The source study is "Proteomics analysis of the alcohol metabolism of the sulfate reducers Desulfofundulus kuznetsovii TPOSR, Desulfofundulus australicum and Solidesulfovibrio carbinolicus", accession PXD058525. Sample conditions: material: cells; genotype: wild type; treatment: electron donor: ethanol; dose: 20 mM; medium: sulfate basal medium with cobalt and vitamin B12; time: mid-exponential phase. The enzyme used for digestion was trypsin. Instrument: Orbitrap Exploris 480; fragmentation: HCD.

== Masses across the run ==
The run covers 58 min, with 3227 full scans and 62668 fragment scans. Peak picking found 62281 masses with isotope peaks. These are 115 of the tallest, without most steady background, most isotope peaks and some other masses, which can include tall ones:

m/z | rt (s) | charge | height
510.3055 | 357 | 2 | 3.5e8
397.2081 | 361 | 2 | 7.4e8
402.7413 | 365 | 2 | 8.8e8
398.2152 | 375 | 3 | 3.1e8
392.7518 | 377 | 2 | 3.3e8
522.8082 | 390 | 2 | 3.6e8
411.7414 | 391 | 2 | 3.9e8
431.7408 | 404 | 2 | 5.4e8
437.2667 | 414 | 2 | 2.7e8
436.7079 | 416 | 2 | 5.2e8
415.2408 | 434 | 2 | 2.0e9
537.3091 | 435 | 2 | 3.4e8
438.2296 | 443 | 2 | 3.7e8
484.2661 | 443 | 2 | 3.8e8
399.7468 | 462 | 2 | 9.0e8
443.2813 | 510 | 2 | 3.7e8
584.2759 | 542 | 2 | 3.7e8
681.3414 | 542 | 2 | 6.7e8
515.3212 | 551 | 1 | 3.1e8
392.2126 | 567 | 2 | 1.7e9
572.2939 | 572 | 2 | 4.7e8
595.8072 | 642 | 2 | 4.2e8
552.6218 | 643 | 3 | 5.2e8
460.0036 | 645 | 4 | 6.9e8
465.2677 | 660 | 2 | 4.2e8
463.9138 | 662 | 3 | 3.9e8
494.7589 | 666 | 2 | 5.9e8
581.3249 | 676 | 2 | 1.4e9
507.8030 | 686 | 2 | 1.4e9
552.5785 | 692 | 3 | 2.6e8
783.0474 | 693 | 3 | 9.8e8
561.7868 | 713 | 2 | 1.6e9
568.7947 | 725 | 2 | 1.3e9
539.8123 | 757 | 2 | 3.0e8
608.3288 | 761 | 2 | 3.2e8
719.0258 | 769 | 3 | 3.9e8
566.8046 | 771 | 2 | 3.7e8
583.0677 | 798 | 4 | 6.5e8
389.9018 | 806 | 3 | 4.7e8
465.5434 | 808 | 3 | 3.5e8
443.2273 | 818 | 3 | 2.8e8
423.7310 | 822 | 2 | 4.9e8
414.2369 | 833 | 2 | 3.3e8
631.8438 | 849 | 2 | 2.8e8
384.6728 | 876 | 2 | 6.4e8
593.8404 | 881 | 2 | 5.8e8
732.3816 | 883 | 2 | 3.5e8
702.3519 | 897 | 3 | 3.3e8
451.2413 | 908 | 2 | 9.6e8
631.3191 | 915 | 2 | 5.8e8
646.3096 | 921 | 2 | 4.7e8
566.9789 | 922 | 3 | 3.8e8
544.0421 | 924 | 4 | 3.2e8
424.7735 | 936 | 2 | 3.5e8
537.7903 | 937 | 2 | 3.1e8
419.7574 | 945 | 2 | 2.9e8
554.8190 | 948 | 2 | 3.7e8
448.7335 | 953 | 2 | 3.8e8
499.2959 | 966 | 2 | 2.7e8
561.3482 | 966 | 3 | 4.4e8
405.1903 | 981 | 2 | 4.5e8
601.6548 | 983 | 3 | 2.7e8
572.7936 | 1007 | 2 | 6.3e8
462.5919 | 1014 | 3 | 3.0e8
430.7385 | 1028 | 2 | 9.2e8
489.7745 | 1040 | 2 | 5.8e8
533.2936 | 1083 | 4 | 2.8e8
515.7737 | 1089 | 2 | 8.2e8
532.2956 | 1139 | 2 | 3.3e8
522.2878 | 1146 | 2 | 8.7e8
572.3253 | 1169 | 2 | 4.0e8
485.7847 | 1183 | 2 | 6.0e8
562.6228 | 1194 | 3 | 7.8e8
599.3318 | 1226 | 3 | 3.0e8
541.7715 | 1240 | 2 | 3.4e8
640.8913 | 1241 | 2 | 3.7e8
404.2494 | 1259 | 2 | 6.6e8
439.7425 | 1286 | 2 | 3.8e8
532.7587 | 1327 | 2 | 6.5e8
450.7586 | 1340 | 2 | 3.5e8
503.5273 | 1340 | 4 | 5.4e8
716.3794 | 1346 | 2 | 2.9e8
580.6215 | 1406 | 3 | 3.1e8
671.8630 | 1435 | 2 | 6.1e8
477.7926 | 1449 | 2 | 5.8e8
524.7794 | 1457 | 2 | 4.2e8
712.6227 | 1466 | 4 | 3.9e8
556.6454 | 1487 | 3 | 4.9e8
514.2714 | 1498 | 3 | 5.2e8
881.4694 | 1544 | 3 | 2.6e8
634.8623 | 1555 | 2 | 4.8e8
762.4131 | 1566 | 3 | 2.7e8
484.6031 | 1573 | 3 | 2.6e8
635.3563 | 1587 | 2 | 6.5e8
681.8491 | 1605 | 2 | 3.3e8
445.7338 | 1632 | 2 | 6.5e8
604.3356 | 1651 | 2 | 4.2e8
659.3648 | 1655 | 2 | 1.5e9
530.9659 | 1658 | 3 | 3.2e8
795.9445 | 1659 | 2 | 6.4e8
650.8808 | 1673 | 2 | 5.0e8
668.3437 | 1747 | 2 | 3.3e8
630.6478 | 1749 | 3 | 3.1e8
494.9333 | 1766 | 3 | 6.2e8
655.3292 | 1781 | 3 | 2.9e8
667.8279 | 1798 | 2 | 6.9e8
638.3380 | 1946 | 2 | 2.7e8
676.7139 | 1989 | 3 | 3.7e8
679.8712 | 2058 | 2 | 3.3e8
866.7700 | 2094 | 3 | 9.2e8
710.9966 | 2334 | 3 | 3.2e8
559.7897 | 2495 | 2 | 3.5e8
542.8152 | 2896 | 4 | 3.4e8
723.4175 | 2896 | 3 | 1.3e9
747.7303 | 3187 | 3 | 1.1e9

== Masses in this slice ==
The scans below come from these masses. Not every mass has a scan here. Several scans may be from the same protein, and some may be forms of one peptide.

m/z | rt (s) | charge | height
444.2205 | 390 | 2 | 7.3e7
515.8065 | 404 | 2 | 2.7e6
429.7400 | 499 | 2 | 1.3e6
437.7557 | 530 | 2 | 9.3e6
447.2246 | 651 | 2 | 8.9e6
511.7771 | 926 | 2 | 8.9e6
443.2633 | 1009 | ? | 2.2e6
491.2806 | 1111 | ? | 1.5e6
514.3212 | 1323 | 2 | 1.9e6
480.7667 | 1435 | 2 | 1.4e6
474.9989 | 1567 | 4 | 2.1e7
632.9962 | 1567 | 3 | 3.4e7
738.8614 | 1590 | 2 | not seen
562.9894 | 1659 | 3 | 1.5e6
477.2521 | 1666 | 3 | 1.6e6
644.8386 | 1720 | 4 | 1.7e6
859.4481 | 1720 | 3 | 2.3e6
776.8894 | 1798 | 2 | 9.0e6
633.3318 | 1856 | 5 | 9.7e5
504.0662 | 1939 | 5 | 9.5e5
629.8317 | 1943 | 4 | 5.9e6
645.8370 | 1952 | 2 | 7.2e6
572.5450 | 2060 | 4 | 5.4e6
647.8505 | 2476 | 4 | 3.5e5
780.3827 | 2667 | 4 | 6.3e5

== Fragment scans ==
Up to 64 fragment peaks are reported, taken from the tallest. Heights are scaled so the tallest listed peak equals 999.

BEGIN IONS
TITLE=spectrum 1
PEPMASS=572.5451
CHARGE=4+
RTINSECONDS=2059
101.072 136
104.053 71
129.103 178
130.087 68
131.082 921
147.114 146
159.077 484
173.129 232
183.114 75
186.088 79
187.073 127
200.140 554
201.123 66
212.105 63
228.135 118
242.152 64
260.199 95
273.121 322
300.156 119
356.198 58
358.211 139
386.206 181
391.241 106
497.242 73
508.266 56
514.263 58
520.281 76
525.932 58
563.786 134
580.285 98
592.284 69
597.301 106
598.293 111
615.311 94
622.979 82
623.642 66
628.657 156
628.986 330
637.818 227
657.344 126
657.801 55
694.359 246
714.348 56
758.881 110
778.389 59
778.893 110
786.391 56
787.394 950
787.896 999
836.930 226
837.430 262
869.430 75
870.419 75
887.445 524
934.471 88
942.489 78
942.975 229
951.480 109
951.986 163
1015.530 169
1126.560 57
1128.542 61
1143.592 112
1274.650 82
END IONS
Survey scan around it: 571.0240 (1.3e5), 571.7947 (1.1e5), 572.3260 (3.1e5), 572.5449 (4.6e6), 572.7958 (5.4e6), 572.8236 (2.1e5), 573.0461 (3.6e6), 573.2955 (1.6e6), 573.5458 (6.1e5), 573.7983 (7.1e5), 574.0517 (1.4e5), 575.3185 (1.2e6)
Assigned peaks: 147.114 y1 +K | 260.199 y2 +L | 391.241 y3 +M | 520.281 y4 +E | 657.344 y5 +H | 786.391 y6 +E | 887.445 y7 +T | 1015.530 y8 +K | 508.266 y8²⁺ | 1143.592 y9 +Q | 1274.650 y10 +M | 637.818 y10²⁺ | 694.359 y11²⁺ +L | 758.881 y12²⁺ +E | 787.394 y13²⁺ +G | 836.930 y14²⁺ +V | 951.480 y16²⁺ +QT | 159.077 b2 +SA | 273.121 b3 +N | 386.206 b4 +I | 514.263 b5 +Q | 615.311 b6 +T | 714.348 b19³⁺ | 129.103 y1-H2O | 130.087 y1-NH3 | 869.430 y7-H2O | 870.419 y7-NH3 | 563.786 y9-NH3²⁺ | 778.389 y13-H2O²⁺ | 778.893 y13-NH3²⁺ | 942.489 y16-H2O²⁺ | 942.975 y16-NH3²⁺ | 497.242 b5-NH3 | 597.301 b6-H2O | 598.293 b6-NH3 | 1126.560 b11-H2O | 131.082 a2 | 358.211 a4 | 173.129 internal TV-CO | 183.114 internal TV-H2O | 186.088 internal AN | 187.073 internal GE | 200.140 internal NI-CO | 201.123 internal TV | 228.135 internal NI | 242.152 internal IQ | 300.156 internal GEL | 101.072 imm(Q) | 104.053 imm(M) | 787.896 y13²⁺+i | 837.430 y14²⁺+i | 951.986 y16²⁺+i
Candidate peptides:
1) SANIQTVGELMQKTEHEMLK [99%]

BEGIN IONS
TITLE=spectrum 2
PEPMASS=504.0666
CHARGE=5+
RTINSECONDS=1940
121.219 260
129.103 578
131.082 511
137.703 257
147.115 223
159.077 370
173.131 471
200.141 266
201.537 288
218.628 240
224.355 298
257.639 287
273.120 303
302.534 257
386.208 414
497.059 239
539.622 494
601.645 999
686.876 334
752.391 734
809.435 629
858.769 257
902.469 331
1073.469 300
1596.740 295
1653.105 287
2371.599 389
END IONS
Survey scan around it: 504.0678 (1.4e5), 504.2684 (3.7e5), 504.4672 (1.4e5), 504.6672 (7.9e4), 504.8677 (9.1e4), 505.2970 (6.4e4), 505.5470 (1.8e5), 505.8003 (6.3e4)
Against scan 1, this peptide measures about 229.15 Da heavier. The peaks in common include scan 1's b2, b3, b4 and y1. Shifted by that mass, divided by the ion's charge: that scan's y10²⁺ to 752.391 (y12²⁺ here).
Assigned peaks: 147.115 y1 +K | 686.876 y11²⁺ | 752.391 y12²⁺ +M | 539.622 y13³⁺ +L | 601.645 y15³⁺ +GE | 159.077 b2 +SA | 273.120 b3 +N | 386.208 b4 +I | 129.103 y1-H2O | 131.082 a2
Candidate peptides:
1) SANIQTVGELMQKTEHEMLKTK [90%]

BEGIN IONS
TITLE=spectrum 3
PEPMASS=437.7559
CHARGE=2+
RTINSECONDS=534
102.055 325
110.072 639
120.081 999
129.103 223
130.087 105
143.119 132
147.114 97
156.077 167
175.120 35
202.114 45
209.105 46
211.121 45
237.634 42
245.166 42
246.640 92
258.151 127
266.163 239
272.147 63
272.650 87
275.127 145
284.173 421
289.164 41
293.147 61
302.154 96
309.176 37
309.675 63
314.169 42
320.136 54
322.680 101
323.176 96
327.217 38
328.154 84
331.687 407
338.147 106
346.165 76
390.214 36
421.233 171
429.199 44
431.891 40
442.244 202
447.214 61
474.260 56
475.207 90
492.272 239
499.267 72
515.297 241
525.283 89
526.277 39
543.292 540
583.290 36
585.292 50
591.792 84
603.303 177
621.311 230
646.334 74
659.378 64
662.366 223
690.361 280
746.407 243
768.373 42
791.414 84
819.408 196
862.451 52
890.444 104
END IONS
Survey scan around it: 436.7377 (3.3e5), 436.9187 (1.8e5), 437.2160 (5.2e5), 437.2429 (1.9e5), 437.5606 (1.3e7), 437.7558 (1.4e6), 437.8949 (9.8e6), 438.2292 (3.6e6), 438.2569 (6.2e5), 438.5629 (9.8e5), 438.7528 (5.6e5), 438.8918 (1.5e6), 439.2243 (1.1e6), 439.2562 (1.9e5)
Assigned peaks: 175.120 y1 +R | 659.378 y5 | 746.407 y6 +S | 102.055 imm(E)
Candidate peptides:
1) KSLEEIR [90%]
Probably mixed in: GLRDTFEAHHK (3+), giving 147.114 y1 | 284.173 y2 | 327.217 b3 | 421.233 y3 | 442.244 b4 | 543.292 b5 | 621.311 y5 | 690.361 b6 | 768.373 y6

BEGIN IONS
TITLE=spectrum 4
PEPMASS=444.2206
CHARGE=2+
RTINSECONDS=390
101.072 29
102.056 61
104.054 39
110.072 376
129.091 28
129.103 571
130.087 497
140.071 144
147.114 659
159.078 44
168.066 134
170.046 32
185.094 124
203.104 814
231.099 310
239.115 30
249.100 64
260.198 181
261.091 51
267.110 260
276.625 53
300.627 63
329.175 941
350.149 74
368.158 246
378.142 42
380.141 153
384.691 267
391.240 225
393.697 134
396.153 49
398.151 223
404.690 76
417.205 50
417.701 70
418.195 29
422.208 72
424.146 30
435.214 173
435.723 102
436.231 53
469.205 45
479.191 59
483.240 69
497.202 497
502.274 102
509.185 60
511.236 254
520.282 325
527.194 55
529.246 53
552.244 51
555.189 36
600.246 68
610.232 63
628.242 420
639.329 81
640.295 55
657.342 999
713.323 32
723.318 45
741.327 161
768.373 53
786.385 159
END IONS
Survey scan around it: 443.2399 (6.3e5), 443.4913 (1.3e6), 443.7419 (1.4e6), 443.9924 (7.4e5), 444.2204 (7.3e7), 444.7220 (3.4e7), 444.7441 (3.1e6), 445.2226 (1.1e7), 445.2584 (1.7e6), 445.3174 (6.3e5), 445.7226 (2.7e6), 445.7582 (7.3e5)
Relative to scan 1, the neutral mass is about 1399.72 Da lighter. Recurring here: that scan's y1, y2, y3, y4, y5 and y6.
Assigned peaks: 147.114 y1 +K | 260.198 y2 +L | 391.240 y3 +M | 520.282 y4 +E | 657.342 y5 +H | 329.175 y5²⁺ | 786.385 y6 +E | 393.697 y6²⁺ | 231.099 b2 +TE | 368.158 b3 +H | 497.202 b4 +E | 628.242 b5 +M | 741.327 b6 +L | 129.103 y1-H2O | 130.087 y1-NH3 | 502.274 y4-H2O | 639.329 y5-H2O | 768.373 y6-H2O | 384.691 y6-H2O²⁺ | 350.149 b3-H2O | 479.191 b4-H2O | 610.232 b5-H2O | 723.318 b6-H2O | 203.104 a2 | 469.205 a4 | 600.246 a5 | 435.214 precursor-H2O²⁺ | 239.115 internal EH-CO | 249.100 internal EH-H2O | 261.091 internal EM | 267.110 internal EH | 378.142 internal EHE-H2O | 380.141 internal HEM-H2O | 396.153 internal EHE | 398.151 internal HEM | 511.236 internal HEML | 527.194 internal EHEM | 102.056 imm(E) | 104.054 imm(M) | 110.072 imm(H)
Candidate peptides:
1) TEHEMLK [99%]

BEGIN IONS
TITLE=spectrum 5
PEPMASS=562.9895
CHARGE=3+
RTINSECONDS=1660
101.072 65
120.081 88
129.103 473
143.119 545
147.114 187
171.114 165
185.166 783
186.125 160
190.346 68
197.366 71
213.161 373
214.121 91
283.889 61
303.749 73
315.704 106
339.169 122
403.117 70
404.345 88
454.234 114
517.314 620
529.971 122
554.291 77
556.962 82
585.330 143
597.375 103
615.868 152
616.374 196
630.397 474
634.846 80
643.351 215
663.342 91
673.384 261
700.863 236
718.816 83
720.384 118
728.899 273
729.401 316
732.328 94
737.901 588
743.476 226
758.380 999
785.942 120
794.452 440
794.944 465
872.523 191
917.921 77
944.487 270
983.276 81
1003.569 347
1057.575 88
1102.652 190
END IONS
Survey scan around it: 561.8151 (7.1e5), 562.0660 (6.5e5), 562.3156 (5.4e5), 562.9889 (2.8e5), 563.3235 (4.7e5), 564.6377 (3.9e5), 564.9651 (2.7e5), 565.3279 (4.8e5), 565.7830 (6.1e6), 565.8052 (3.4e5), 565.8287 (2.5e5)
Assigned peaks: 147.114 y1 +K | 517.314 y5 | 630.397 y6 +L | 315.704 y6²⁺ | 743.476 y7 +I | 872.523 y8 +E | 1003.569 y9 +M | 1102.652 y10 +V | 615.868 y11²⁺ +K | 673.384 y12²⁺ +D | 737.901 y13²⁺ +E | 794.452 y14²⁺ +L | 529.971 y14³⁺ | 213.161 b2 +VL | 585.330 b5 +EDK | 944.487 b8 +VME | 1057.575 b9 +I | 129.103 y1-H2O | 728.899 y13-H2O²⁺ | 729.401 y13-NH3²⁺ | 785.942 y14-NH3²⁺ | 185.166 a2 | 143.119 internal LG-CO | 171.114 internal LG | 186.125 internal GK | 101.072 imm(Q) | 616.374 y11²⁺+i
Candidate peptides:
1) VLEDKVMEILGQGKK [99%]

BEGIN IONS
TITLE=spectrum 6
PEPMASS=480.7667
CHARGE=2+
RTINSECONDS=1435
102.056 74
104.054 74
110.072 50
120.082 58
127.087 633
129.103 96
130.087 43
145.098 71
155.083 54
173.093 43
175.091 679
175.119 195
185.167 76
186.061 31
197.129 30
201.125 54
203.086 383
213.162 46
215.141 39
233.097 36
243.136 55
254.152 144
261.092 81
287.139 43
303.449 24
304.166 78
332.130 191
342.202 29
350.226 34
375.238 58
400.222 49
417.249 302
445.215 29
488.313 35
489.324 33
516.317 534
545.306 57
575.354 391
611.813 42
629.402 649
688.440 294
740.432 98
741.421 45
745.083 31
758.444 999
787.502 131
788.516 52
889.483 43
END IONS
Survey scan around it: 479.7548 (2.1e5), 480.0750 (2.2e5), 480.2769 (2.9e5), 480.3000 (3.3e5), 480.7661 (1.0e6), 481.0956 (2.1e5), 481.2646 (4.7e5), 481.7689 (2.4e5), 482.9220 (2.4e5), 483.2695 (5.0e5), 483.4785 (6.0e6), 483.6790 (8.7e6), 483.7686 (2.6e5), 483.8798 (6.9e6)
Assigned peaks: 175.119 y1 +R | 304.166 y2 +E | 417.249 y3 +I | 516.317 y4 +V | 629.402 y5 +L | 758.444 y6 +E | 889.483 y7 +M | 203.086 b2 +AM | 332.130 b3 +E | 445.215 b4 +L | 287.139 y2-NH3 | 400.222 y3-NH3 | 740.432 y6-H2O | 741.421 y6-NH3 | 175.091 a2 | 185.167 internal LV-CO | 213.162 internal LV | 215.141 internal EL-CO | 233.097 internal ME-CO | 243.136 internal EL | 261.092 internal ME | 342.202 internal ELV | 102.056 imm(E) | 104.054 imm(M)
Candidate peptides:
1) AMELVIER [99%]

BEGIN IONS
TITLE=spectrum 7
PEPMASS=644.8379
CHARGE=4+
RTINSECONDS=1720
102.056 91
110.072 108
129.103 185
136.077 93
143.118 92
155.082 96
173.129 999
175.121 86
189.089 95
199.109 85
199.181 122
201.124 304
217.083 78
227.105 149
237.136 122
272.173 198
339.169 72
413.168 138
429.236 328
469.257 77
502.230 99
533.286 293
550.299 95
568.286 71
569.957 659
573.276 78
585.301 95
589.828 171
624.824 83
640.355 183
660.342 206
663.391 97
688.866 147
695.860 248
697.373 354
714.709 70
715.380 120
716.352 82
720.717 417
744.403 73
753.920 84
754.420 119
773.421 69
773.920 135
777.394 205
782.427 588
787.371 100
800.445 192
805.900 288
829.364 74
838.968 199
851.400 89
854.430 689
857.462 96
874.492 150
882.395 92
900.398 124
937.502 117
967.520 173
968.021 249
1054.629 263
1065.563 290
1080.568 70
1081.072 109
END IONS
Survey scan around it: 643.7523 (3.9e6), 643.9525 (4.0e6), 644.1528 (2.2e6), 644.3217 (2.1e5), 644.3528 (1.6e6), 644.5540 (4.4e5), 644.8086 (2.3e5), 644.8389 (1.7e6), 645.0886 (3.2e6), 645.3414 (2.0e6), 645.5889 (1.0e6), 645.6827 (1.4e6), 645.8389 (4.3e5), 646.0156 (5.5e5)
Assigned peaks: 175.121 y1 +R | 550.299 y4 +EVF | 663.391 y5 +L | 800.445 y6 +H | 937.502 y7 +H | 469.257 y7²⁺ | 1065.563 y9 +GA | 533.286 y9²⁺ | 589.828 y10²⁺ +I | 640.355 y11²⁺ +T | 697.373 y12²⁺ +N | 753.920 y13²⁺ +I | 782.427 y14²⁺ +G | 838.968 y15²⁺ +L | 874.492 y16²⁺ +A | 967.520 y18²⁺ +GE | 1080.568 y20²⁺ +PE | 720.717 y20³⁺ | 201.124 b2 +TV | 829.364 b8 | 900.398 b9 +A | 688.866 y12-NH3²⁺ | 773.421 y14-H2O²⁺ | 773.920 y14-NH3²⁺ | 882.395 b9-H2O | 173.129 a2 | 189.089 internal SE-CO | 199.109 internal EP-CO | 217.083 internal SE | 227.105 internal EP | 413.168 internal EPEG | 102.056 imm(E) | 110.072 imm(H) | 754.420 y13²⁺+i | 968.021 y18²⁺+i | 1081.072 y20²⁺+i
Candidate peptides:
1) TVSEPEGEALGINTIGAHHLEVFR [99%]

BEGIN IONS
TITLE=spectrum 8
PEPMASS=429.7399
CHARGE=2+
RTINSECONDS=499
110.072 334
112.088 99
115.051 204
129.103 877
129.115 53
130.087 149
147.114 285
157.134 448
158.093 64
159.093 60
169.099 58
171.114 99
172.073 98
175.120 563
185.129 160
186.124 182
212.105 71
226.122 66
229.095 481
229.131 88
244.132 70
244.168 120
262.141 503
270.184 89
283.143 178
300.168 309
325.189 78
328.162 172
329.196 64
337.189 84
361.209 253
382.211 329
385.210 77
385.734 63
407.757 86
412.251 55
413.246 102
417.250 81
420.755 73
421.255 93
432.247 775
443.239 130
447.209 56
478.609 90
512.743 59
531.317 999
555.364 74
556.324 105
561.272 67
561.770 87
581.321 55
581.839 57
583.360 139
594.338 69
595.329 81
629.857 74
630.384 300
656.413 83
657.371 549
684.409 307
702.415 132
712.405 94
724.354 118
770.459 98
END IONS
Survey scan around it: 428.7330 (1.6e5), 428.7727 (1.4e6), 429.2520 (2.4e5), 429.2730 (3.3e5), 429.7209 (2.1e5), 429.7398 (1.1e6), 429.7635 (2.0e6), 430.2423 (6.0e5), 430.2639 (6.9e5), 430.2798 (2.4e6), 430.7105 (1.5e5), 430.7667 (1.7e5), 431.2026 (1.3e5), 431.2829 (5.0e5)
Assigned peaks: 147.114 y1 +K | 262.141 y2 +D | 361.209 y3 +V | 432.247 y4 +A | 531.317 y5 +V | 630.384 y6 +V | 115.051 b2 +GG | 229.095 b3 +N | 328.162 b4 +V | 129.103 y1-H2O | 130.087 y1-NH3 | 244.132 y2-H2O | 300.168 a4 | 270.184 internal VVA | 385.210 internal VAVD
Candidate peptides:
1) GGNVVAVDK [99%]

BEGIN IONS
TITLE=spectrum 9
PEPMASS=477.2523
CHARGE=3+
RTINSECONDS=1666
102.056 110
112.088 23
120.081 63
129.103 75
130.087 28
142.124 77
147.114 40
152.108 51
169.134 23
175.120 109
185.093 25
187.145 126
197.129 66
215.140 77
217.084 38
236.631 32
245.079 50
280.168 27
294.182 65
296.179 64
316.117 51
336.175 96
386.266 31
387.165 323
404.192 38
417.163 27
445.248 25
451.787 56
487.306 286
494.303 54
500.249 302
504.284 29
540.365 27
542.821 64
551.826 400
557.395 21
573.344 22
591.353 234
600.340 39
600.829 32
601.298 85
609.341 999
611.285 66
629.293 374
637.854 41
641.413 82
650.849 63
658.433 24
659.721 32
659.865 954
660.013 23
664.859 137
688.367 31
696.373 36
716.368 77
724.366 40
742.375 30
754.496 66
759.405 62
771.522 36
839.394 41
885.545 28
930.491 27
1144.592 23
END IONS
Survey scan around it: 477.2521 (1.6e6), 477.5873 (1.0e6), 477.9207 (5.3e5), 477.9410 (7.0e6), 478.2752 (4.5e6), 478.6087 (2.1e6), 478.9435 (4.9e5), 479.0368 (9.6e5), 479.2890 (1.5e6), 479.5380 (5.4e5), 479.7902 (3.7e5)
Assigned peaks: 147.114 y1 +K | 294.182 y2 +F | 494.303 y4 +SL | 591.353 y5 +P | 296.179 y5²⁺ | 688.367 y6 +N[Ammonia-loss] | 930.491 y8 +EL | 387.165 b3 +RDD | 500.249 b4 +I | 629.293 b5 +E | 742.375 b6 +L | 839.394 b7 +N[Ammonia-loss] | 129.103 y1-H2O | 130.087 y1-NH3 | 573.344 y5-H2O | 336.175 y6-NH3²⁺ | 611.285 b5-H2O | 724.366 b6-H2O | 601.298 a5 | 445.248 internal PSLF | 102.056 imm(E) | 112.088 imm(R-NH3) | 120.081 imm(F)
Candidate peptides:
1) RDDIELN[Ammonia-loss]PSLFK [90%]

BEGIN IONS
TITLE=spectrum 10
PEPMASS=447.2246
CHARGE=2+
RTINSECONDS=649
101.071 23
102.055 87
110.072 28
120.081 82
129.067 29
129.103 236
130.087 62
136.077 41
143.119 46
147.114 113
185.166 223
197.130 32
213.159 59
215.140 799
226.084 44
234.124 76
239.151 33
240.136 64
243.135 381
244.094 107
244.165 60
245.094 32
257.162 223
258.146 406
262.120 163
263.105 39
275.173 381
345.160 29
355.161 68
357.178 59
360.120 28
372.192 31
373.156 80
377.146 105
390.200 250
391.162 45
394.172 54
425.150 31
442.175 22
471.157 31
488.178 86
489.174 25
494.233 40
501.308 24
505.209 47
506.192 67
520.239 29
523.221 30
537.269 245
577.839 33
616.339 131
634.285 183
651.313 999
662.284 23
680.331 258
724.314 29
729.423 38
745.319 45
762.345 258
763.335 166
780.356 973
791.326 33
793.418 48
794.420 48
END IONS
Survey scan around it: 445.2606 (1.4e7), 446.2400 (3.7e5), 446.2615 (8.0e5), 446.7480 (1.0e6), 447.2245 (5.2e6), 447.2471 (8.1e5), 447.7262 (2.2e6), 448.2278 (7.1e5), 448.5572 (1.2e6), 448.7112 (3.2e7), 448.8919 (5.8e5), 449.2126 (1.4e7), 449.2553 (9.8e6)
Assigned peaks: 147.114 y1 +K | 275.173 y2 +Q | 390.200 y3 +D | 537.269 y4 +F | 651.313 y5 +N | 780.356 y6 +E | 243.135 b2 +IE | 357.178 b3 +N | 129.103 y1-H2O | 130.087 y1-NH3 | 257.162 y2-H2O | 258.146 y2-NH3 | 372.192 y3-H2O | 520.239 y4-NH3 | 634.285 y5-NH3 | 762.345 y6-H2O | 763.335 y6-NH3 | 215.140 a2 | 226.084 internal EN-H2O | 234.124 internal NF-CO | 244.094 internal EN | 262.120 internal NF | 263.105 internal FD | 377.146 internal NFD | 391.162 internal ENF | 505.209 internal NFDQ | 506.192 internal ENFD | 101.071 imm(Q) | 102.055 imm(E) | 120.081 imm(F)
Candidate peptides:
1) IENFDQK [99%]

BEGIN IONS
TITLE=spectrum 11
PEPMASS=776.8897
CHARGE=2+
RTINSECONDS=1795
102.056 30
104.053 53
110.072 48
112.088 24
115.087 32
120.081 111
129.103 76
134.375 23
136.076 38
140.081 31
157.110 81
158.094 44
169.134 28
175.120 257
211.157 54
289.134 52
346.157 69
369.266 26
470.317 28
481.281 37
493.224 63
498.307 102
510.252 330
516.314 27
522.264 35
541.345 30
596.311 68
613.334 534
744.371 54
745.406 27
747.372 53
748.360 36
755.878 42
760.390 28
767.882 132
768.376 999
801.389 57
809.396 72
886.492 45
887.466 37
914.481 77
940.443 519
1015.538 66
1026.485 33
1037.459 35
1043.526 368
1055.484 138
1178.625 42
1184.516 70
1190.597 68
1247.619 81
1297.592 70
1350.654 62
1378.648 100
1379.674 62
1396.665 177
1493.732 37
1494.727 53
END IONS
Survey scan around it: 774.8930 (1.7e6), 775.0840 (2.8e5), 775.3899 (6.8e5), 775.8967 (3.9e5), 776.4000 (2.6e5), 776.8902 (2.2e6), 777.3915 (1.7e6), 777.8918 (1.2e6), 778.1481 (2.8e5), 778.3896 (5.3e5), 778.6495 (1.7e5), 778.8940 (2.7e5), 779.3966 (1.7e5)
Assigned peaks: 175.120 y1 +R | 510.252 y4 +FGM | 809.396 y7 +GLE | 940.443 y8 +M | 1055.484 y9 +D | 1184.516 y10 +E | 1297.592 y11 +L | 1396.665 y12 +V | 369.266 b3 +RVL | 498.307 b4 +E | 613.334 b5 +D | 744.371 b6 +M | 801.389 b7 +G | 914.481 b8 +L | 1043.526 b9 +E | 522.264 b9²⁺ | 1190.597 b10 +F | 1247.619 b11 +G | 1378.648 b12 +M | 157.110 y1-H2O | 158.094 y1-NH3 | 289.134 y2-NH3 | 346.157 y3-NH3 | 493.224 y4-NH3 | 1037.459 y9-H2O | 481.281 b4-NH3 | 596.311 b5-NH3 | 1026.485 b9-NH3 | 886.492 a8 | 1350.654 a12 | 767.882 precursor-H2O²⁺ | 768.376 precursor-NH3²⁺ | 102.056 imm(E) | 104.053 imm(M) | 112.088 imm(R-NH3) | 120.081 imm(F)
Candidate peptides:
1) RVLEDMGLEFGMR [99%]

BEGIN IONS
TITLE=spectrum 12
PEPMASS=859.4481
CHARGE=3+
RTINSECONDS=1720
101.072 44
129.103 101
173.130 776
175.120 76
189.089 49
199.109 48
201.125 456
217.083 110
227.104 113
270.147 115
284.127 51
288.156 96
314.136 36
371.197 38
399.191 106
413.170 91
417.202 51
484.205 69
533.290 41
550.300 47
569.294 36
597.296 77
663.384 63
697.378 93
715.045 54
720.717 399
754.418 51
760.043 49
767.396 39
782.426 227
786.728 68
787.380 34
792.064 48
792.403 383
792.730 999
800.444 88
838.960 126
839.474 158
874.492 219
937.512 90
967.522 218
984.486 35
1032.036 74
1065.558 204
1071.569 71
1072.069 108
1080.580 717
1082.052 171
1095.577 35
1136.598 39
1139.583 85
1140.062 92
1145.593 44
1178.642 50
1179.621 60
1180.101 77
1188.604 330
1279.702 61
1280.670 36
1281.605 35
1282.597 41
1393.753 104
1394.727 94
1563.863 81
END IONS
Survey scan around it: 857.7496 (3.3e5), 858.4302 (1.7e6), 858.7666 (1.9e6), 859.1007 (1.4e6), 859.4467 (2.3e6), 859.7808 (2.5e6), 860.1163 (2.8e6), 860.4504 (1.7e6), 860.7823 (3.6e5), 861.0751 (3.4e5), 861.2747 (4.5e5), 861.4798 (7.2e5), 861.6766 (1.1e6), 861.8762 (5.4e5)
Same neutral mass as scan 7, at another charge and at about the same time. Recurring here: scan 7's y9, y9²⁺, y12²⁺, y14²⁺, y15²⁺, y16²⁺, y18²⁺ and y20²⁺.
Assigned peaks: 175.120 y1 +R | 550.300 y4 +EVF | 663.384 y5 +L | 800.444 y6 +H | 937.512 y7 +H | 1065.558 y9 +GA | 533.290 y9²⁺ | 1178.642 y10 +I | 1279.702 y11 +T | 1393.753 y12 +N | 697.378 y12²⁺ | 1563.863 y14 +GI | 782.426 y14²⁺ | 838.960 y15²⁺ +L | 874.492 y16²⁺ +A | 967.522 y18²⁺ +GE | 1032.036 y19²⁺ +E | 1080.580 y20²⁺ +P | 1188.604 y22²⁺ +SE | 201.125 b2 +TV | 288.156 b3 +S | 417.202 b4 +E | 1071.569 y20-H2O²⁺ | 1072.069 y20-NH3²⁺ | 1136.598 y21-NH3²⁺ | 1179.621 y22-H2O²⁺ | 1180.101 y22-NH3²⁺ | 270.147 b3-H2O | 399.191 b4-H2O | 173.130 a2 | 189.089 internal SE-CO | 199.109 internal EP-CO | 217.083 internal SE | 227.104 internal EP | 284.127 internal PEG | 314.136 internal SEP | 371.197 internal GEAL | 413.170 internal EPEG | 484.205 internal PEGEA | 597.296 internal PEGEAL
Candidate peptides:
1) TVSEPEGEALGINTIGAHHLEVFR [99%]

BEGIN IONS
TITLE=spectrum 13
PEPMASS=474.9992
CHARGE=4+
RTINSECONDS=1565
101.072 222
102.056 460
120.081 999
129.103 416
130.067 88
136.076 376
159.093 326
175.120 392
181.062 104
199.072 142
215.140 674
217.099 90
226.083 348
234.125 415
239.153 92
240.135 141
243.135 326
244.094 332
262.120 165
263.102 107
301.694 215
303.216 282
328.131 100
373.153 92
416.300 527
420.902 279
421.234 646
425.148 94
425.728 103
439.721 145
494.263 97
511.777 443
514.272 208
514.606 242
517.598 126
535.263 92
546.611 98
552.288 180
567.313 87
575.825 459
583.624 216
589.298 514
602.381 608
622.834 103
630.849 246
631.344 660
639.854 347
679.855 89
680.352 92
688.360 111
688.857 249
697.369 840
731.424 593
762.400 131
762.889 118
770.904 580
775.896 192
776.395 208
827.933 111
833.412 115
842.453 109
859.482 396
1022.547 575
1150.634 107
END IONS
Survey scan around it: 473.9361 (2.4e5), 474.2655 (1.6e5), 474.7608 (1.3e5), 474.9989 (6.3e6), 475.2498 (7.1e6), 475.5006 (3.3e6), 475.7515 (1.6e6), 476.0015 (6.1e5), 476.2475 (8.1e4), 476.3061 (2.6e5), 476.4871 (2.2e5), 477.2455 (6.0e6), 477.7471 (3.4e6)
Assigned peaks: 175.120 y1 +R | 303.216 y2 +K | 416.300 y3 +L | 602.381 y4 +W | 301.694 y4²⁺ | 731.424 y5 +E | 859.482 y6 +Q | 1022.547 y7 +Y | 511.777 y7²⁺ | 1150.634 y8 +K | 575.825 y8²⁺ | 639.854 y9²⁺ +Q | 697.369 y10²⁺ +D | 770.904 y11²⁺ +F | 514.272 y11³⁺ | 552.288 y12³⁺ +N | 243.135 b2 +IE | 842.453 y6-NH3 | 567.313 y8-NH3²⁺ | 630.849 y9-H2O²⁺ | 631.344 y9-NH3²⁺ | 688.360 y10-H2O²⁺ | 688.857 y10-NH3²⁺ | 215.140 a2 | 226.083 internal EN-H2O | 234.125 internal NF-CO | 244.094 internal EN | 262.120 internal NF | 263.102 internal FD | 101.072 imm(Q) | 102.056 imm(E) | 120.081 imm(F) | 136.076 imm(Y) | 159.093 imm(W) | 514.606 y11³⁺+i
Candidate peptides:
1) IENFDQKYQEWLKR [99%]

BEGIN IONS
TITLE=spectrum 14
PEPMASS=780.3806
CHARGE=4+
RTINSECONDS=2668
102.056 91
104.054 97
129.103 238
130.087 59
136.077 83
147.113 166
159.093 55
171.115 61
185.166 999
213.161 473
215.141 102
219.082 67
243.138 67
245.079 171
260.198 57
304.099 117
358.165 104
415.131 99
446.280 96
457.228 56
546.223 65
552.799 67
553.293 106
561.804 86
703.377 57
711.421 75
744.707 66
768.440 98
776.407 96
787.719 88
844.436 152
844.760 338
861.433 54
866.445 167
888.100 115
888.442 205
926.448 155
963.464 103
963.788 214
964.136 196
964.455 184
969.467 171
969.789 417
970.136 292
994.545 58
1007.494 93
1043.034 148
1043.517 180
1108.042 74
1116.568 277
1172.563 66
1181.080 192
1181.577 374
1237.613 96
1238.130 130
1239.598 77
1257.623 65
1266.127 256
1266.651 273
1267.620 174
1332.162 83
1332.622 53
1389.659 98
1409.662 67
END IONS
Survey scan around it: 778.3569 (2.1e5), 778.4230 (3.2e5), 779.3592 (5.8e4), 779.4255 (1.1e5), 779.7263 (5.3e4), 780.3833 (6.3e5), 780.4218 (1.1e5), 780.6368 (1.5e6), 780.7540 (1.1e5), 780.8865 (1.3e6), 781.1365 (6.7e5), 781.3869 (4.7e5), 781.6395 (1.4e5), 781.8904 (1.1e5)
Assigned peaks: 147.113 y1 +K | 260.198 y2 +L | 446.280 y3 +W | 703.377 y5 +QE | 866.445 y6 +Y | 994.545 y7 +K | 561.804 y8²⁺ +Q | 1237.613 y9 +D | 1043.034 y16²⁺ | 1116.568 y17²⁺ +F | 744.707 y17³⁺ | 1181.080 y18²⁺ +E | 787.719 y18³⁺ | 1266.127 y20²⁺ +GL | 844.436 y20³⁺ | 888.100 y21³⁺ +M | 926.448 y22³⁺ +D | 969.467 y23³⁺ +E | 213.161 b2 +VL | 457.228 b4 +ED | 129.103 y1-H2O | 130.087 y1-NH3 | 552.799 y8-H2O²⁺ | 553.293 y8-NH3²⁺ | 1108.042 y17-NH3²⁺ | 1172.563 y18-NH3²⁺ | 1257.623 y20-NH3²⁺ | 185.166 a2 | 171.115 internal GL | 215.141 internal LE-CO | 243.138 internal LE | 245.079 internal ED | 304.099 internal DMG | 358.165 internal LED | 102.056 imm(E) | 104.054 imm(M) | 136.077 imm(Y) | 159.093 imm(W) | 888.442 y21³⁺+i | 1181.577 y18²⁺+i
Candidate peptides:
1) VLEDMGLEFGMRIENFDQKYQEWLK [90%]

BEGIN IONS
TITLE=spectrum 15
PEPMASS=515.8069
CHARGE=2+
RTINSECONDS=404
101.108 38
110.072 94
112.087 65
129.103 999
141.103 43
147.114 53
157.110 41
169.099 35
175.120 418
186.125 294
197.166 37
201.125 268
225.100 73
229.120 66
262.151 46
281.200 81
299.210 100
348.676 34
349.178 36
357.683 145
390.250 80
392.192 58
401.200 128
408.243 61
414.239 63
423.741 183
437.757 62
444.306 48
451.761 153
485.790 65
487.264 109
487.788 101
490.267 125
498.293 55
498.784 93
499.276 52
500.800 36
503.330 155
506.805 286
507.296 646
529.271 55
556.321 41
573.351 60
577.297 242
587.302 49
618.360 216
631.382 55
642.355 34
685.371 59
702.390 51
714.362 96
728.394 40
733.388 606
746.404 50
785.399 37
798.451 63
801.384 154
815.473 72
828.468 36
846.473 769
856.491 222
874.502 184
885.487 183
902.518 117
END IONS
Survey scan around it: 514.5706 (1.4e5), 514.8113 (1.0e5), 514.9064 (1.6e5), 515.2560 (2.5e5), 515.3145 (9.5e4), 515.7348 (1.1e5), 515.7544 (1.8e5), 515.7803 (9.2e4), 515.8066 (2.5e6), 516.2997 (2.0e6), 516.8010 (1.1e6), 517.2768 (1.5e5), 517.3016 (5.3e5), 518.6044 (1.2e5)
Relative to scan 3, this peptide measures about 156.10 Da heavier. Shared peaks include scan 3's y1. Shifted by that mass: scan 3's y5 to 815.473 (y6 here), y6 to 902.518 (y7 here).
Assigned peaks: 175.120 y1 +R | 444.306 y3 +IR | 573.351 y4 +E | 702.390 y5 +E | 815.473 y6 +L | 408.243 y6²⁺ | 902.518 y7 +S | 451.761 y7²⁺ | 587.302 b5 | 856.491 b7 +IR | 157.110 y1-H2O | 556.321 y4-NH3 | 685.371 y5-NH3 | 798.451 y6-NH3 | 885.487 y7-NH3 | 101.108 a1 | 506.805 precursor-H2O²⁺ | 507.296 precursor-NH3²⁺ | 112.087 imm(R-NH3)
Candidate peptides:
1) KSLEEIRR [95%]

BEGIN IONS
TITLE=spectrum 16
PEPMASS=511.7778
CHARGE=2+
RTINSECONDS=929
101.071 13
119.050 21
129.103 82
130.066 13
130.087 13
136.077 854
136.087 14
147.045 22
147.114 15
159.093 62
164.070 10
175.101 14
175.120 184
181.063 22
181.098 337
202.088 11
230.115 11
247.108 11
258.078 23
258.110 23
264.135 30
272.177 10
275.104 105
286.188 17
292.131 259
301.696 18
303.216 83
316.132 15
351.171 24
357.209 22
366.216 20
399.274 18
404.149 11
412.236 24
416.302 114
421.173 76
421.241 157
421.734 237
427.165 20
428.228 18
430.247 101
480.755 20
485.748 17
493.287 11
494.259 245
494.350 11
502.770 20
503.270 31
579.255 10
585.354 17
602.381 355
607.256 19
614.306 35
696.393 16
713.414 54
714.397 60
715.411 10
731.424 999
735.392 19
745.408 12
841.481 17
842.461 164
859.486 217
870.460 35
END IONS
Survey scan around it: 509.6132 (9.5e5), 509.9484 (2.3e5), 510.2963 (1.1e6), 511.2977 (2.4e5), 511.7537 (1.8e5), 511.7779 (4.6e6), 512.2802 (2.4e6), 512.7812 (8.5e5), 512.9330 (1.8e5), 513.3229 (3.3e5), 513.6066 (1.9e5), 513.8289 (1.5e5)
Against scan 13, this peptide measures about 874.43 Da lighter. The peaks in common include scan 13's y1, y2, y3, y4, y4²⁺, y5 and y6.
Assigned peaks: 175.120 y1 +R | 303.216 y2 +K | 416.302 y3 +L | 602.381 y4 +W | 301.696 y4²⁺ | 731.424 y5 +E | 366.216 y5²⁺ | 859.486 y6 +Q | 430.247 y6²⁺ | 292.131 b2 +YQ | 421.173 b3 +E | 607.256 b4 +W | 286.188 y2-NH3 | 399.274 y3-NH3 | 585.354 y4-NH3 | 713.414 y5-H2O | 714.397 y5-NH3 | 357.209 y5-H2O²⁺ | 841.481 y6-H2O | 842.461 y6-NH3 | 421.241 y6-H2O²⁺ | 421.734 y6-NH3²⁺ | 275.104 b2-NH3 | 404.149 b3-NH3 | 264.135 a2 | 502.770 precursor-H2O²⁺ | 503.270 precursor-NH3²⁺ | 230.115 internal QE-CO | 258.110 internal QE | 316.132 internal EW | 101.071 imm(Q) | 136.077 imm(Y) | 159.093 imm(W)
Candidate peptides:
1) YQEWLKR [99%]

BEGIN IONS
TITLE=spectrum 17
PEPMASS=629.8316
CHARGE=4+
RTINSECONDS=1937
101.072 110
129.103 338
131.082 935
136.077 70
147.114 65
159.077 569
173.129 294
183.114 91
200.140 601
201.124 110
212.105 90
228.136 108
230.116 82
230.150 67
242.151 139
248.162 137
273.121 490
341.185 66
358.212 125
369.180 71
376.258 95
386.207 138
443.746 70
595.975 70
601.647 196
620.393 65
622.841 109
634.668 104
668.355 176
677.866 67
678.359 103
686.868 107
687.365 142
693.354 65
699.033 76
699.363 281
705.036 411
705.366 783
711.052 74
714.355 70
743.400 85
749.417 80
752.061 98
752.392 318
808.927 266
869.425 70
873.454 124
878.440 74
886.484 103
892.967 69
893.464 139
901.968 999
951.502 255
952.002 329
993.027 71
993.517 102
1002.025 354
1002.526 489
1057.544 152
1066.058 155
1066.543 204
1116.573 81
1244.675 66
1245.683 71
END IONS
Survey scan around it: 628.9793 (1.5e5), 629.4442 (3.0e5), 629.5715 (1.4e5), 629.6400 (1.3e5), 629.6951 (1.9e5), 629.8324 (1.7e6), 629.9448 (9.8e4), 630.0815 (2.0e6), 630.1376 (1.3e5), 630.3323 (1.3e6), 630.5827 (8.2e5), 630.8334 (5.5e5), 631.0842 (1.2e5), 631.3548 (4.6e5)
Same neutral mass as scan 2, at another charge and at about the same time. Shared peaks include scan 2's b2, b3, b4, y1, y11²⁺, y12²⁺ and y15³⁺.
Assigned peaks: 147.114 y1 +K | 248.162 y2 +T | 376.258 y3 +K | 886.484 y7 | 443.746 y7²⁺ | 1116.573 y9 +TE | 1244.675 y10 +K | 622.841 y10²⁺ | 686.868 y11²⁺ +Q | 752.392 y12²⁺ +M | 808.927 y13²⁺ +L | 873.454 y14²⁺ +E | 901.968 y15²⁺ +G | 601.647 y15³⁺ | 951.502 y16²⁺ +V | 634.668 y16³⁺ | 1002.025 y17²⁺ +T | 668.355 y17³⁺ | 1066.058 y18²⁺ +Q | 159.077 b2 +SA | 273.121 b3 +N | 386.207 b4 +I | 714.355 b19³⁺ | 129.103 y1-H2O | 230.150 y2-H2O | 677.866 y11-H2O²⁺ | 678.359 y11-NH3²⁺ | 892.967 y15-H2O²⁺ | 993.027 y17-H2O²⁺ | 993.517 y17-NH3²⁺ | 1057.544 y18-NH3²⁺ | 369.180 b4-NH3 | 131.082 a2 | 358.212 a4 | 173.129 internal TV-CO | 183.114 internal TV-H2O | 200.140 internal NI-CO | 201.124 internal TV | 212.105 internal QT-H2O | 228.136 internal NI | 230.116 internal QT | 242.151 internal IQ | 101.072 imm(Q) | 687.365 y11²⁺+i | 893.464 y15-H2O²⁺+i | 952.002 y16²⁺+i | 1002.526 y17²⁺+i | 1245.683 y10+i
Candidate peptides:
1) SANIQTVGELMQKTEHEMLKTK [99%]

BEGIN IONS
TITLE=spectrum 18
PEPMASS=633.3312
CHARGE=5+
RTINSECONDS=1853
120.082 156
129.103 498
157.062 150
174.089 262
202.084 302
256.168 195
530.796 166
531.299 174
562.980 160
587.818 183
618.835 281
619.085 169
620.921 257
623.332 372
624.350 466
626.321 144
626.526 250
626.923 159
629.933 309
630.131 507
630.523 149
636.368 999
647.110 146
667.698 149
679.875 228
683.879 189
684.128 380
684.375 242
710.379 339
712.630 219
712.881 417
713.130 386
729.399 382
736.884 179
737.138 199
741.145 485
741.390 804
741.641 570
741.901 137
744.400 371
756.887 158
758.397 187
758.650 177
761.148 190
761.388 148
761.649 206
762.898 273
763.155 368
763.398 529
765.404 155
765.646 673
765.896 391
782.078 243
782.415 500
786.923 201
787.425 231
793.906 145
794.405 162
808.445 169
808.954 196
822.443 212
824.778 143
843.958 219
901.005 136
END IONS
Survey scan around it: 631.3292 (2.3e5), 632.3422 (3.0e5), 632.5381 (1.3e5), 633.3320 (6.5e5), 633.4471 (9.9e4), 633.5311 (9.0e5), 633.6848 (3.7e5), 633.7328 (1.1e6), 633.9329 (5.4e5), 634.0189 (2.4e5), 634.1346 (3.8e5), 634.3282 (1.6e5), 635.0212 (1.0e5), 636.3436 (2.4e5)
Assigned peaks: -
Candidate peptides: unknown

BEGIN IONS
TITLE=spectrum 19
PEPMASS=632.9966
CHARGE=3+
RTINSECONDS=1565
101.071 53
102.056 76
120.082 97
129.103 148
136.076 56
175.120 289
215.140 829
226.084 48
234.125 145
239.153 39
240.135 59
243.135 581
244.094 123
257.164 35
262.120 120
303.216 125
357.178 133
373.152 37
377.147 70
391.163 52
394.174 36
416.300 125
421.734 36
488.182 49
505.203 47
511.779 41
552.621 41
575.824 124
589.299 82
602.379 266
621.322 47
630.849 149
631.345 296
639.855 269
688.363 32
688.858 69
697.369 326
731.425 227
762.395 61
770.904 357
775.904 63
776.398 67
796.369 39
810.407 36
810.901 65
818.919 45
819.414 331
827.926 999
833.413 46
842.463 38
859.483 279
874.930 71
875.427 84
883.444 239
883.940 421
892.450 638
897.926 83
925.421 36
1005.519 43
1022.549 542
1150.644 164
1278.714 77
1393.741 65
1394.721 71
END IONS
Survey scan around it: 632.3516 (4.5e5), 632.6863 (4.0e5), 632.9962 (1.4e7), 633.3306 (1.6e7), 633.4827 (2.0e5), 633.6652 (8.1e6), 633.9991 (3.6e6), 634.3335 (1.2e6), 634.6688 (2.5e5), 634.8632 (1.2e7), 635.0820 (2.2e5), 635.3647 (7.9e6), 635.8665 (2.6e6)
Same neutral mass as scan 13, at another charge and at about the same time. The peaks in common include scan 13's y6, y7, y7²⁺, y8, y8²⁺, y9²⁺, y10²⁺ and y11²⁺.
Assigned peaks: 175.120 y1 +R | 303.216 y2 +K | 416.300 y3 +L | 602.379 y4 +W | 731.425 y5 +E | 859.483 y6 +Q | 1022.549 y7 +Y | 511.779 y7²⁺ | 1150.644 y8 +K | 575.824 y8²⁺ | 1278.714 y9 +Q | 639.855 y9²⁺ | 1393.741 y10 +D | 697.369 y10²⁺ | 770.904 y11²⁺ +F | 827.926 y12²⁺ +N | 892.450 y13²⁺ +E | 243.135 b2 +IE | 357.178 b3 +N | 875.427 b7 | 842.463 y6-NH3 | 421.734 y6-NH3²⁺ | 1005.519 y7-NH3 | 630.849 y9-H2O²⁺ | 631.345 y9-NH3²⁺ | 688.363 y10-H2O²⁺ | 688.858 y10-NH3²⁺ | 762.395 y11-NH3²⁺ | 818.919 y12-H2O²⁺ | 819.414 y12-NH3²⁺ | 883.444 y13-H2O²⁺ | 883.940 y13-NH3²⁺ | 215.140 a2 | 226.084 internal EN-H2O | 234.125 internal NF-CO | 244.094 internal EN | 257.164 internal QK | 262.120 internal NF | 373.152 internal ENF-H2O | 377.147 internal NFD | 391.163 internal ENF | 101.071 imm(Q) | 102.056 imm(E) | 120.082 imm(F) | 136.076 imm(Y)
Candidate peptides:
1) IENFDQKYQEWLKR [99%]

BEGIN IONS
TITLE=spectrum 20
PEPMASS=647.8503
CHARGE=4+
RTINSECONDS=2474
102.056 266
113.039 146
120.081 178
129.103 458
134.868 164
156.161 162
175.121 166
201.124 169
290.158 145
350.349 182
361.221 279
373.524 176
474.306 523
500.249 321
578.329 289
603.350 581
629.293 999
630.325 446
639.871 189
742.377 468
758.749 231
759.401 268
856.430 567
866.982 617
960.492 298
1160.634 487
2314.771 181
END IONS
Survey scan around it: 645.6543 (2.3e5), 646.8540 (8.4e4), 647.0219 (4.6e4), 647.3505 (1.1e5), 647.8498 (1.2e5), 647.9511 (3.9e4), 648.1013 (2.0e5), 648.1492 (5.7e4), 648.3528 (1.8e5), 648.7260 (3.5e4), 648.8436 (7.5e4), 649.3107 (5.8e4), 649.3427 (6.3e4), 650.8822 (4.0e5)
Against scan 9, this peptide measures about 1158.64 Da heavier. The peaks in common include scan 9's b4, b5 and b6.
Assigned peaks: 175.121 y1 +R | 361.221 y3 +SV | 474.306 y4 +L | 603.350 y5 +E | 866.982 y15²⁺ | 578.329 y15³⁺ | 500.249 b4 | 629.293 b5 +E | 742.377 b6 +L | 201.124 internal SL | 102.056 imm(E) | 120.081 imm(F)
Candidate peptides:
1) RDDIELNPSLFKSIDELELSVR [90%]

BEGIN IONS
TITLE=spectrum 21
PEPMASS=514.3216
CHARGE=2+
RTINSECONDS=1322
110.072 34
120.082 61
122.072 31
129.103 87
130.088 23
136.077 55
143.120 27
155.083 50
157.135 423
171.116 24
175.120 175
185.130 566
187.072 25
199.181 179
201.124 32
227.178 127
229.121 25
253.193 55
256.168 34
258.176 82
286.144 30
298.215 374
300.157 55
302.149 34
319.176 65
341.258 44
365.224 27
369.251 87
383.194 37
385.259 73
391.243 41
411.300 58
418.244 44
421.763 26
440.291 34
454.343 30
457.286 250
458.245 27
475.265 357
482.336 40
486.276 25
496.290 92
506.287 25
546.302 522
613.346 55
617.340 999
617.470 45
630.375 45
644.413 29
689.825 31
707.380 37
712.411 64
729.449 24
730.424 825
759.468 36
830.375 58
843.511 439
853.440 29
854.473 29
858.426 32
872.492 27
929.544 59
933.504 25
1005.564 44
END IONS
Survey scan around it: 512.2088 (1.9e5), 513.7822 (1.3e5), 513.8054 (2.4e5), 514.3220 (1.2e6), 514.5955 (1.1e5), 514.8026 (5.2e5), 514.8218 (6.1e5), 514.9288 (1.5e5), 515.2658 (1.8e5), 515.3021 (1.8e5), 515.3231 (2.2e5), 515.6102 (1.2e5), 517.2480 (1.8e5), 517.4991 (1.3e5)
Assigned peaks: 175.120 y1 +R | 319.176 y3 +GS | 418.244 y4 +V | 475.265 y5 +G | 546.302 y6 +A | 617.340 y7 +A | 730.424 y8 +L | 843.511 y9 +I | 185.130 b2 +AI | 298.215 b3 +I | 411.300 b4 +L | 482.336 b5 +A | 302.149 y3-NH3 | 712.411 y8-H2O | 157.135 a2 | 454.343 a5 | 199.181 internal II-CO | 227.178 internal II | 256.168 internal LAA | 369.251 internal ILAA
Candidate peptides:
1) AIILAAGVGSR [99%]

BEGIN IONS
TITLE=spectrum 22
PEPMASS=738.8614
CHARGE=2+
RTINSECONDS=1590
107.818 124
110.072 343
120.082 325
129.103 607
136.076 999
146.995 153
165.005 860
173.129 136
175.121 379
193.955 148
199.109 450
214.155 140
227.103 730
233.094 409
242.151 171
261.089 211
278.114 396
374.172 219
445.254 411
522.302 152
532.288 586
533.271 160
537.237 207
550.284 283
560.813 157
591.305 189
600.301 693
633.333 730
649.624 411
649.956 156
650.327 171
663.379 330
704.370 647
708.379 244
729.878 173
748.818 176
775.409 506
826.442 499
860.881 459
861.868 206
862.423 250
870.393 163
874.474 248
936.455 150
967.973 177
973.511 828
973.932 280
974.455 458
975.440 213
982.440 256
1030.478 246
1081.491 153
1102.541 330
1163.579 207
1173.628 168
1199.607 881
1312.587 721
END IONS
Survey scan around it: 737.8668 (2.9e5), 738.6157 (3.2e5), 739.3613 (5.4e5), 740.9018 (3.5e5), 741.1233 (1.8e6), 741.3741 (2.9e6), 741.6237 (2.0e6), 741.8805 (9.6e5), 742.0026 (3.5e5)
Assigned peaks: 550.284 y5 | 663.379 y6 +L | 826.442 y7 +Y | 973.511 y8 +F | 1102.541 y9 +E | 1199.607 y10 +P | 600.301 y10²⁺ | 278.114 b2 +YN | 129.103 y1-H2O | 591.305 y10-H2O²⁺ | 261.089 b2-NH3 | 1312.587 b11-H2O | 374.172 internal PEF | 537.237 internal PEFY | 650.327 internal PEFYL | 120.082 imm(F) | 136.076 imm(Y)
Candidate peptides:
1) YNPEFYLTNTSK [99%]

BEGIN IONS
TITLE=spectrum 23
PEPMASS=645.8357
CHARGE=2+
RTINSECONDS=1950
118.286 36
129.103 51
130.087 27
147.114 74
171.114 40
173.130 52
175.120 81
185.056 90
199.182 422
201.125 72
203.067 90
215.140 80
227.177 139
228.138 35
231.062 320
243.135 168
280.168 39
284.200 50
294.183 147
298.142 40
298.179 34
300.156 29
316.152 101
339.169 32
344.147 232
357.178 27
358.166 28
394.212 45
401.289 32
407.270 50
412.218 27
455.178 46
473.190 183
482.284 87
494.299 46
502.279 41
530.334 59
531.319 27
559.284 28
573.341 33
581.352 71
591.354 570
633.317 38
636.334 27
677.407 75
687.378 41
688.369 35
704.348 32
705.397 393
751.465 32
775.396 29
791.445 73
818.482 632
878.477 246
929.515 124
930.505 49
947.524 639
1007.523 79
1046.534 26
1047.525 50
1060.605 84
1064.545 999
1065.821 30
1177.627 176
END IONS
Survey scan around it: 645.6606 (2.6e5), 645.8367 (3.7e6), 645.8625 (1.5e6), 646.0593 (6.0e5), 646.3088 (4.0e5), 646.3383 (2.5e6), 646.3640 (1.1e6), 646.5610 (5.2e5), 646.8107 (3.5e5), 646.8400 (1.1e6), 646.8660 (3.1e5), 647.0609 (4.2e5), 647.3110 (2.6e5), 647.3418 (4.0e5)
Relative to scan 9, this peptide measures about 139.08 Da lighter. Recurring here: that scan's y1, y2, y4 and y5.
Assigned peaks: 147.114 y1 +K | 294.183 y2 +F | 407.270 y3 +L | 494.299 y4 +S | 591.354 y5 +P | 705.397 y6 +N | 818.482 y7 +L | 947.524 y8 +E | 1060.605 y9 +I | 231.062 b2 +DD | 344.147 b3 +I | 473.190 b4 +E | 129.103 y1-H2O | 130.087 y1-NH3 | 573.341 y5-H2O | 688.369 y6-NH3 | 929.515 y8-H2O | 930.505 y8-NH3 | 455.178 b4-H2O | 203.067 a2 | 316.152 a3 | 173.130 internal SL-CO | 201.125 internal SL | 215.140 internal IE-CO | 228.138 internal LN | 243.135 internal IE | 280.168 internal PSL-H2O | 298.179 internal PSL | 339.169 internal ELN-H2O | 357.178 internal ELN | 358.166 internal DIE
Candidate peptides:
1) DDIELNPSLFK [99%]
Probably mixed in: ILGESNFELLR (2+), giving 175.120 y1 | 227.177 b2 | 284.200 b3 | 401.289 y3 | 530.334 y4 | 677.407 y5 | 791.445 y6 | 878.477 y7 | 1007.523 y8 | 1064.545 y9 | 1177.627 y10

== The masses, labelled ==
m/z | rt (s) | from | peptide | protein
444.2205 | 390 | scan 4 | TEHEMLK | rpoA
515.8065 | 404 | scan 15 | KSLEEIRR | rpoA
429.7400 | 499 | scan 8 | GGNVVAVDK | UDP-N-acetylglucosamine pyrophosphorylase (A0A4P6HQQ7)
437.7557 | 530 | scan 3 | KSLEEIR | rpoA
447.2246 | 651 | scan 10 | IENFDQK | rpoA
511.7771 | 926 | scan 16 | YQEWLKR | rpoA
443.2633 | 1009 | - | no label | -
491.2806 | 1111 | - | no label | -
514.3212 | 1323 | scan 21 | AIILAAGVGSR | UDP-N-acetylglucosamine pyrophosphorylase (A0A4P6HQQ7)
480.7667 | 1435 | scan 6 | AMELVIER | UDP-N-acetylglucosamine pyrophosphorylase (A0A4P6HQQ7)
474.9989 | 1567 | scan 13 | IENFDQKYQEWLKR | rpoA
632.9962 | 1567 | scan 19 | IENFDQKYQEWLKR | rpoA
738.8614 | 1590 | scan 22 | YNPEFYLTNTSK | UDP-N-acetylglucosamine pyrophosphorylase (A0A4P6HQQ7)
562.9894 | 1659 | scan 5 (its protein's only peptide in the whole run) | VLEDKVMEILGQGKK | Anti-sigma factor antagonist (A0A4P6HQ49) (rests on one peptide)
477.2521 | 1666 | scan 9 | RDDIELN[Ammonia-loss]PSLFK | rpoA
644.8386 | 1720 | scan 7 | TVSEPEGEALGINTIGAHHLEVFR | UDP-N-acetylglucosamine pyrophosphorylase (A0A4P6HQQ7)
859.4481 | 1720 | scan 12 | TVSEPEGEALGINTIGAHHLEVFR | UDP-N-acetylglucosamine pyrophosphorylase (A0A4P6HQQ7)
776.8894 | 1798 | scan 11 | RVLEDMGLEFGMR | rpoA
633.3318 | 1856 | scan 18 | no label | -
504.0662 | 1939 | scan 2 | SANIQTVGELMQKTEHEMLKTK | rpoA
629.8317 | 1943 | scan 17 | SANIQTVGELMQKTEHEMLKTK | rpoA
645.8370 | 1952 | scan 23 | DDIELNPSLFK | rpoA
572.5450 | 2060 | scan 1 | SANIQTVGELMQKTEHEMLK | rpoA
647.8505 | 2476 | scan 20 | RDDIELNPSLFKSIDELELSVR | rpoA
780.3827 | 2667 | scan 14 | VLEDMGLEFGMRIENFDQKYQEWLK | rpoA

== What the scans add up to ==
- Scans 1, 2, 3, 4, 9, 10, 11, 13, 14, 15, 16, 17, 19, 20 and 23: 13 peptides of DNA-directed RNA polymerase subunit alpha (rpoA, A0A4P6HMG9, Solidesulfovibrio carbinolicus). These scans cover residues 254-275, 282-303 and 308-341 of its 347 residues.
- Scans 6, 7, 8, 12, 21 and 22: 5 peptides of UDP-N-acetylglucosamine pyrophosphorylase (C3Y92_20495, A0A4P6HQQ7, Solidesulfovibrio carbinolicus). These scans cover residues 3-13, 69-80, 115-123, 147-170 and 185-192 of its 224 residues.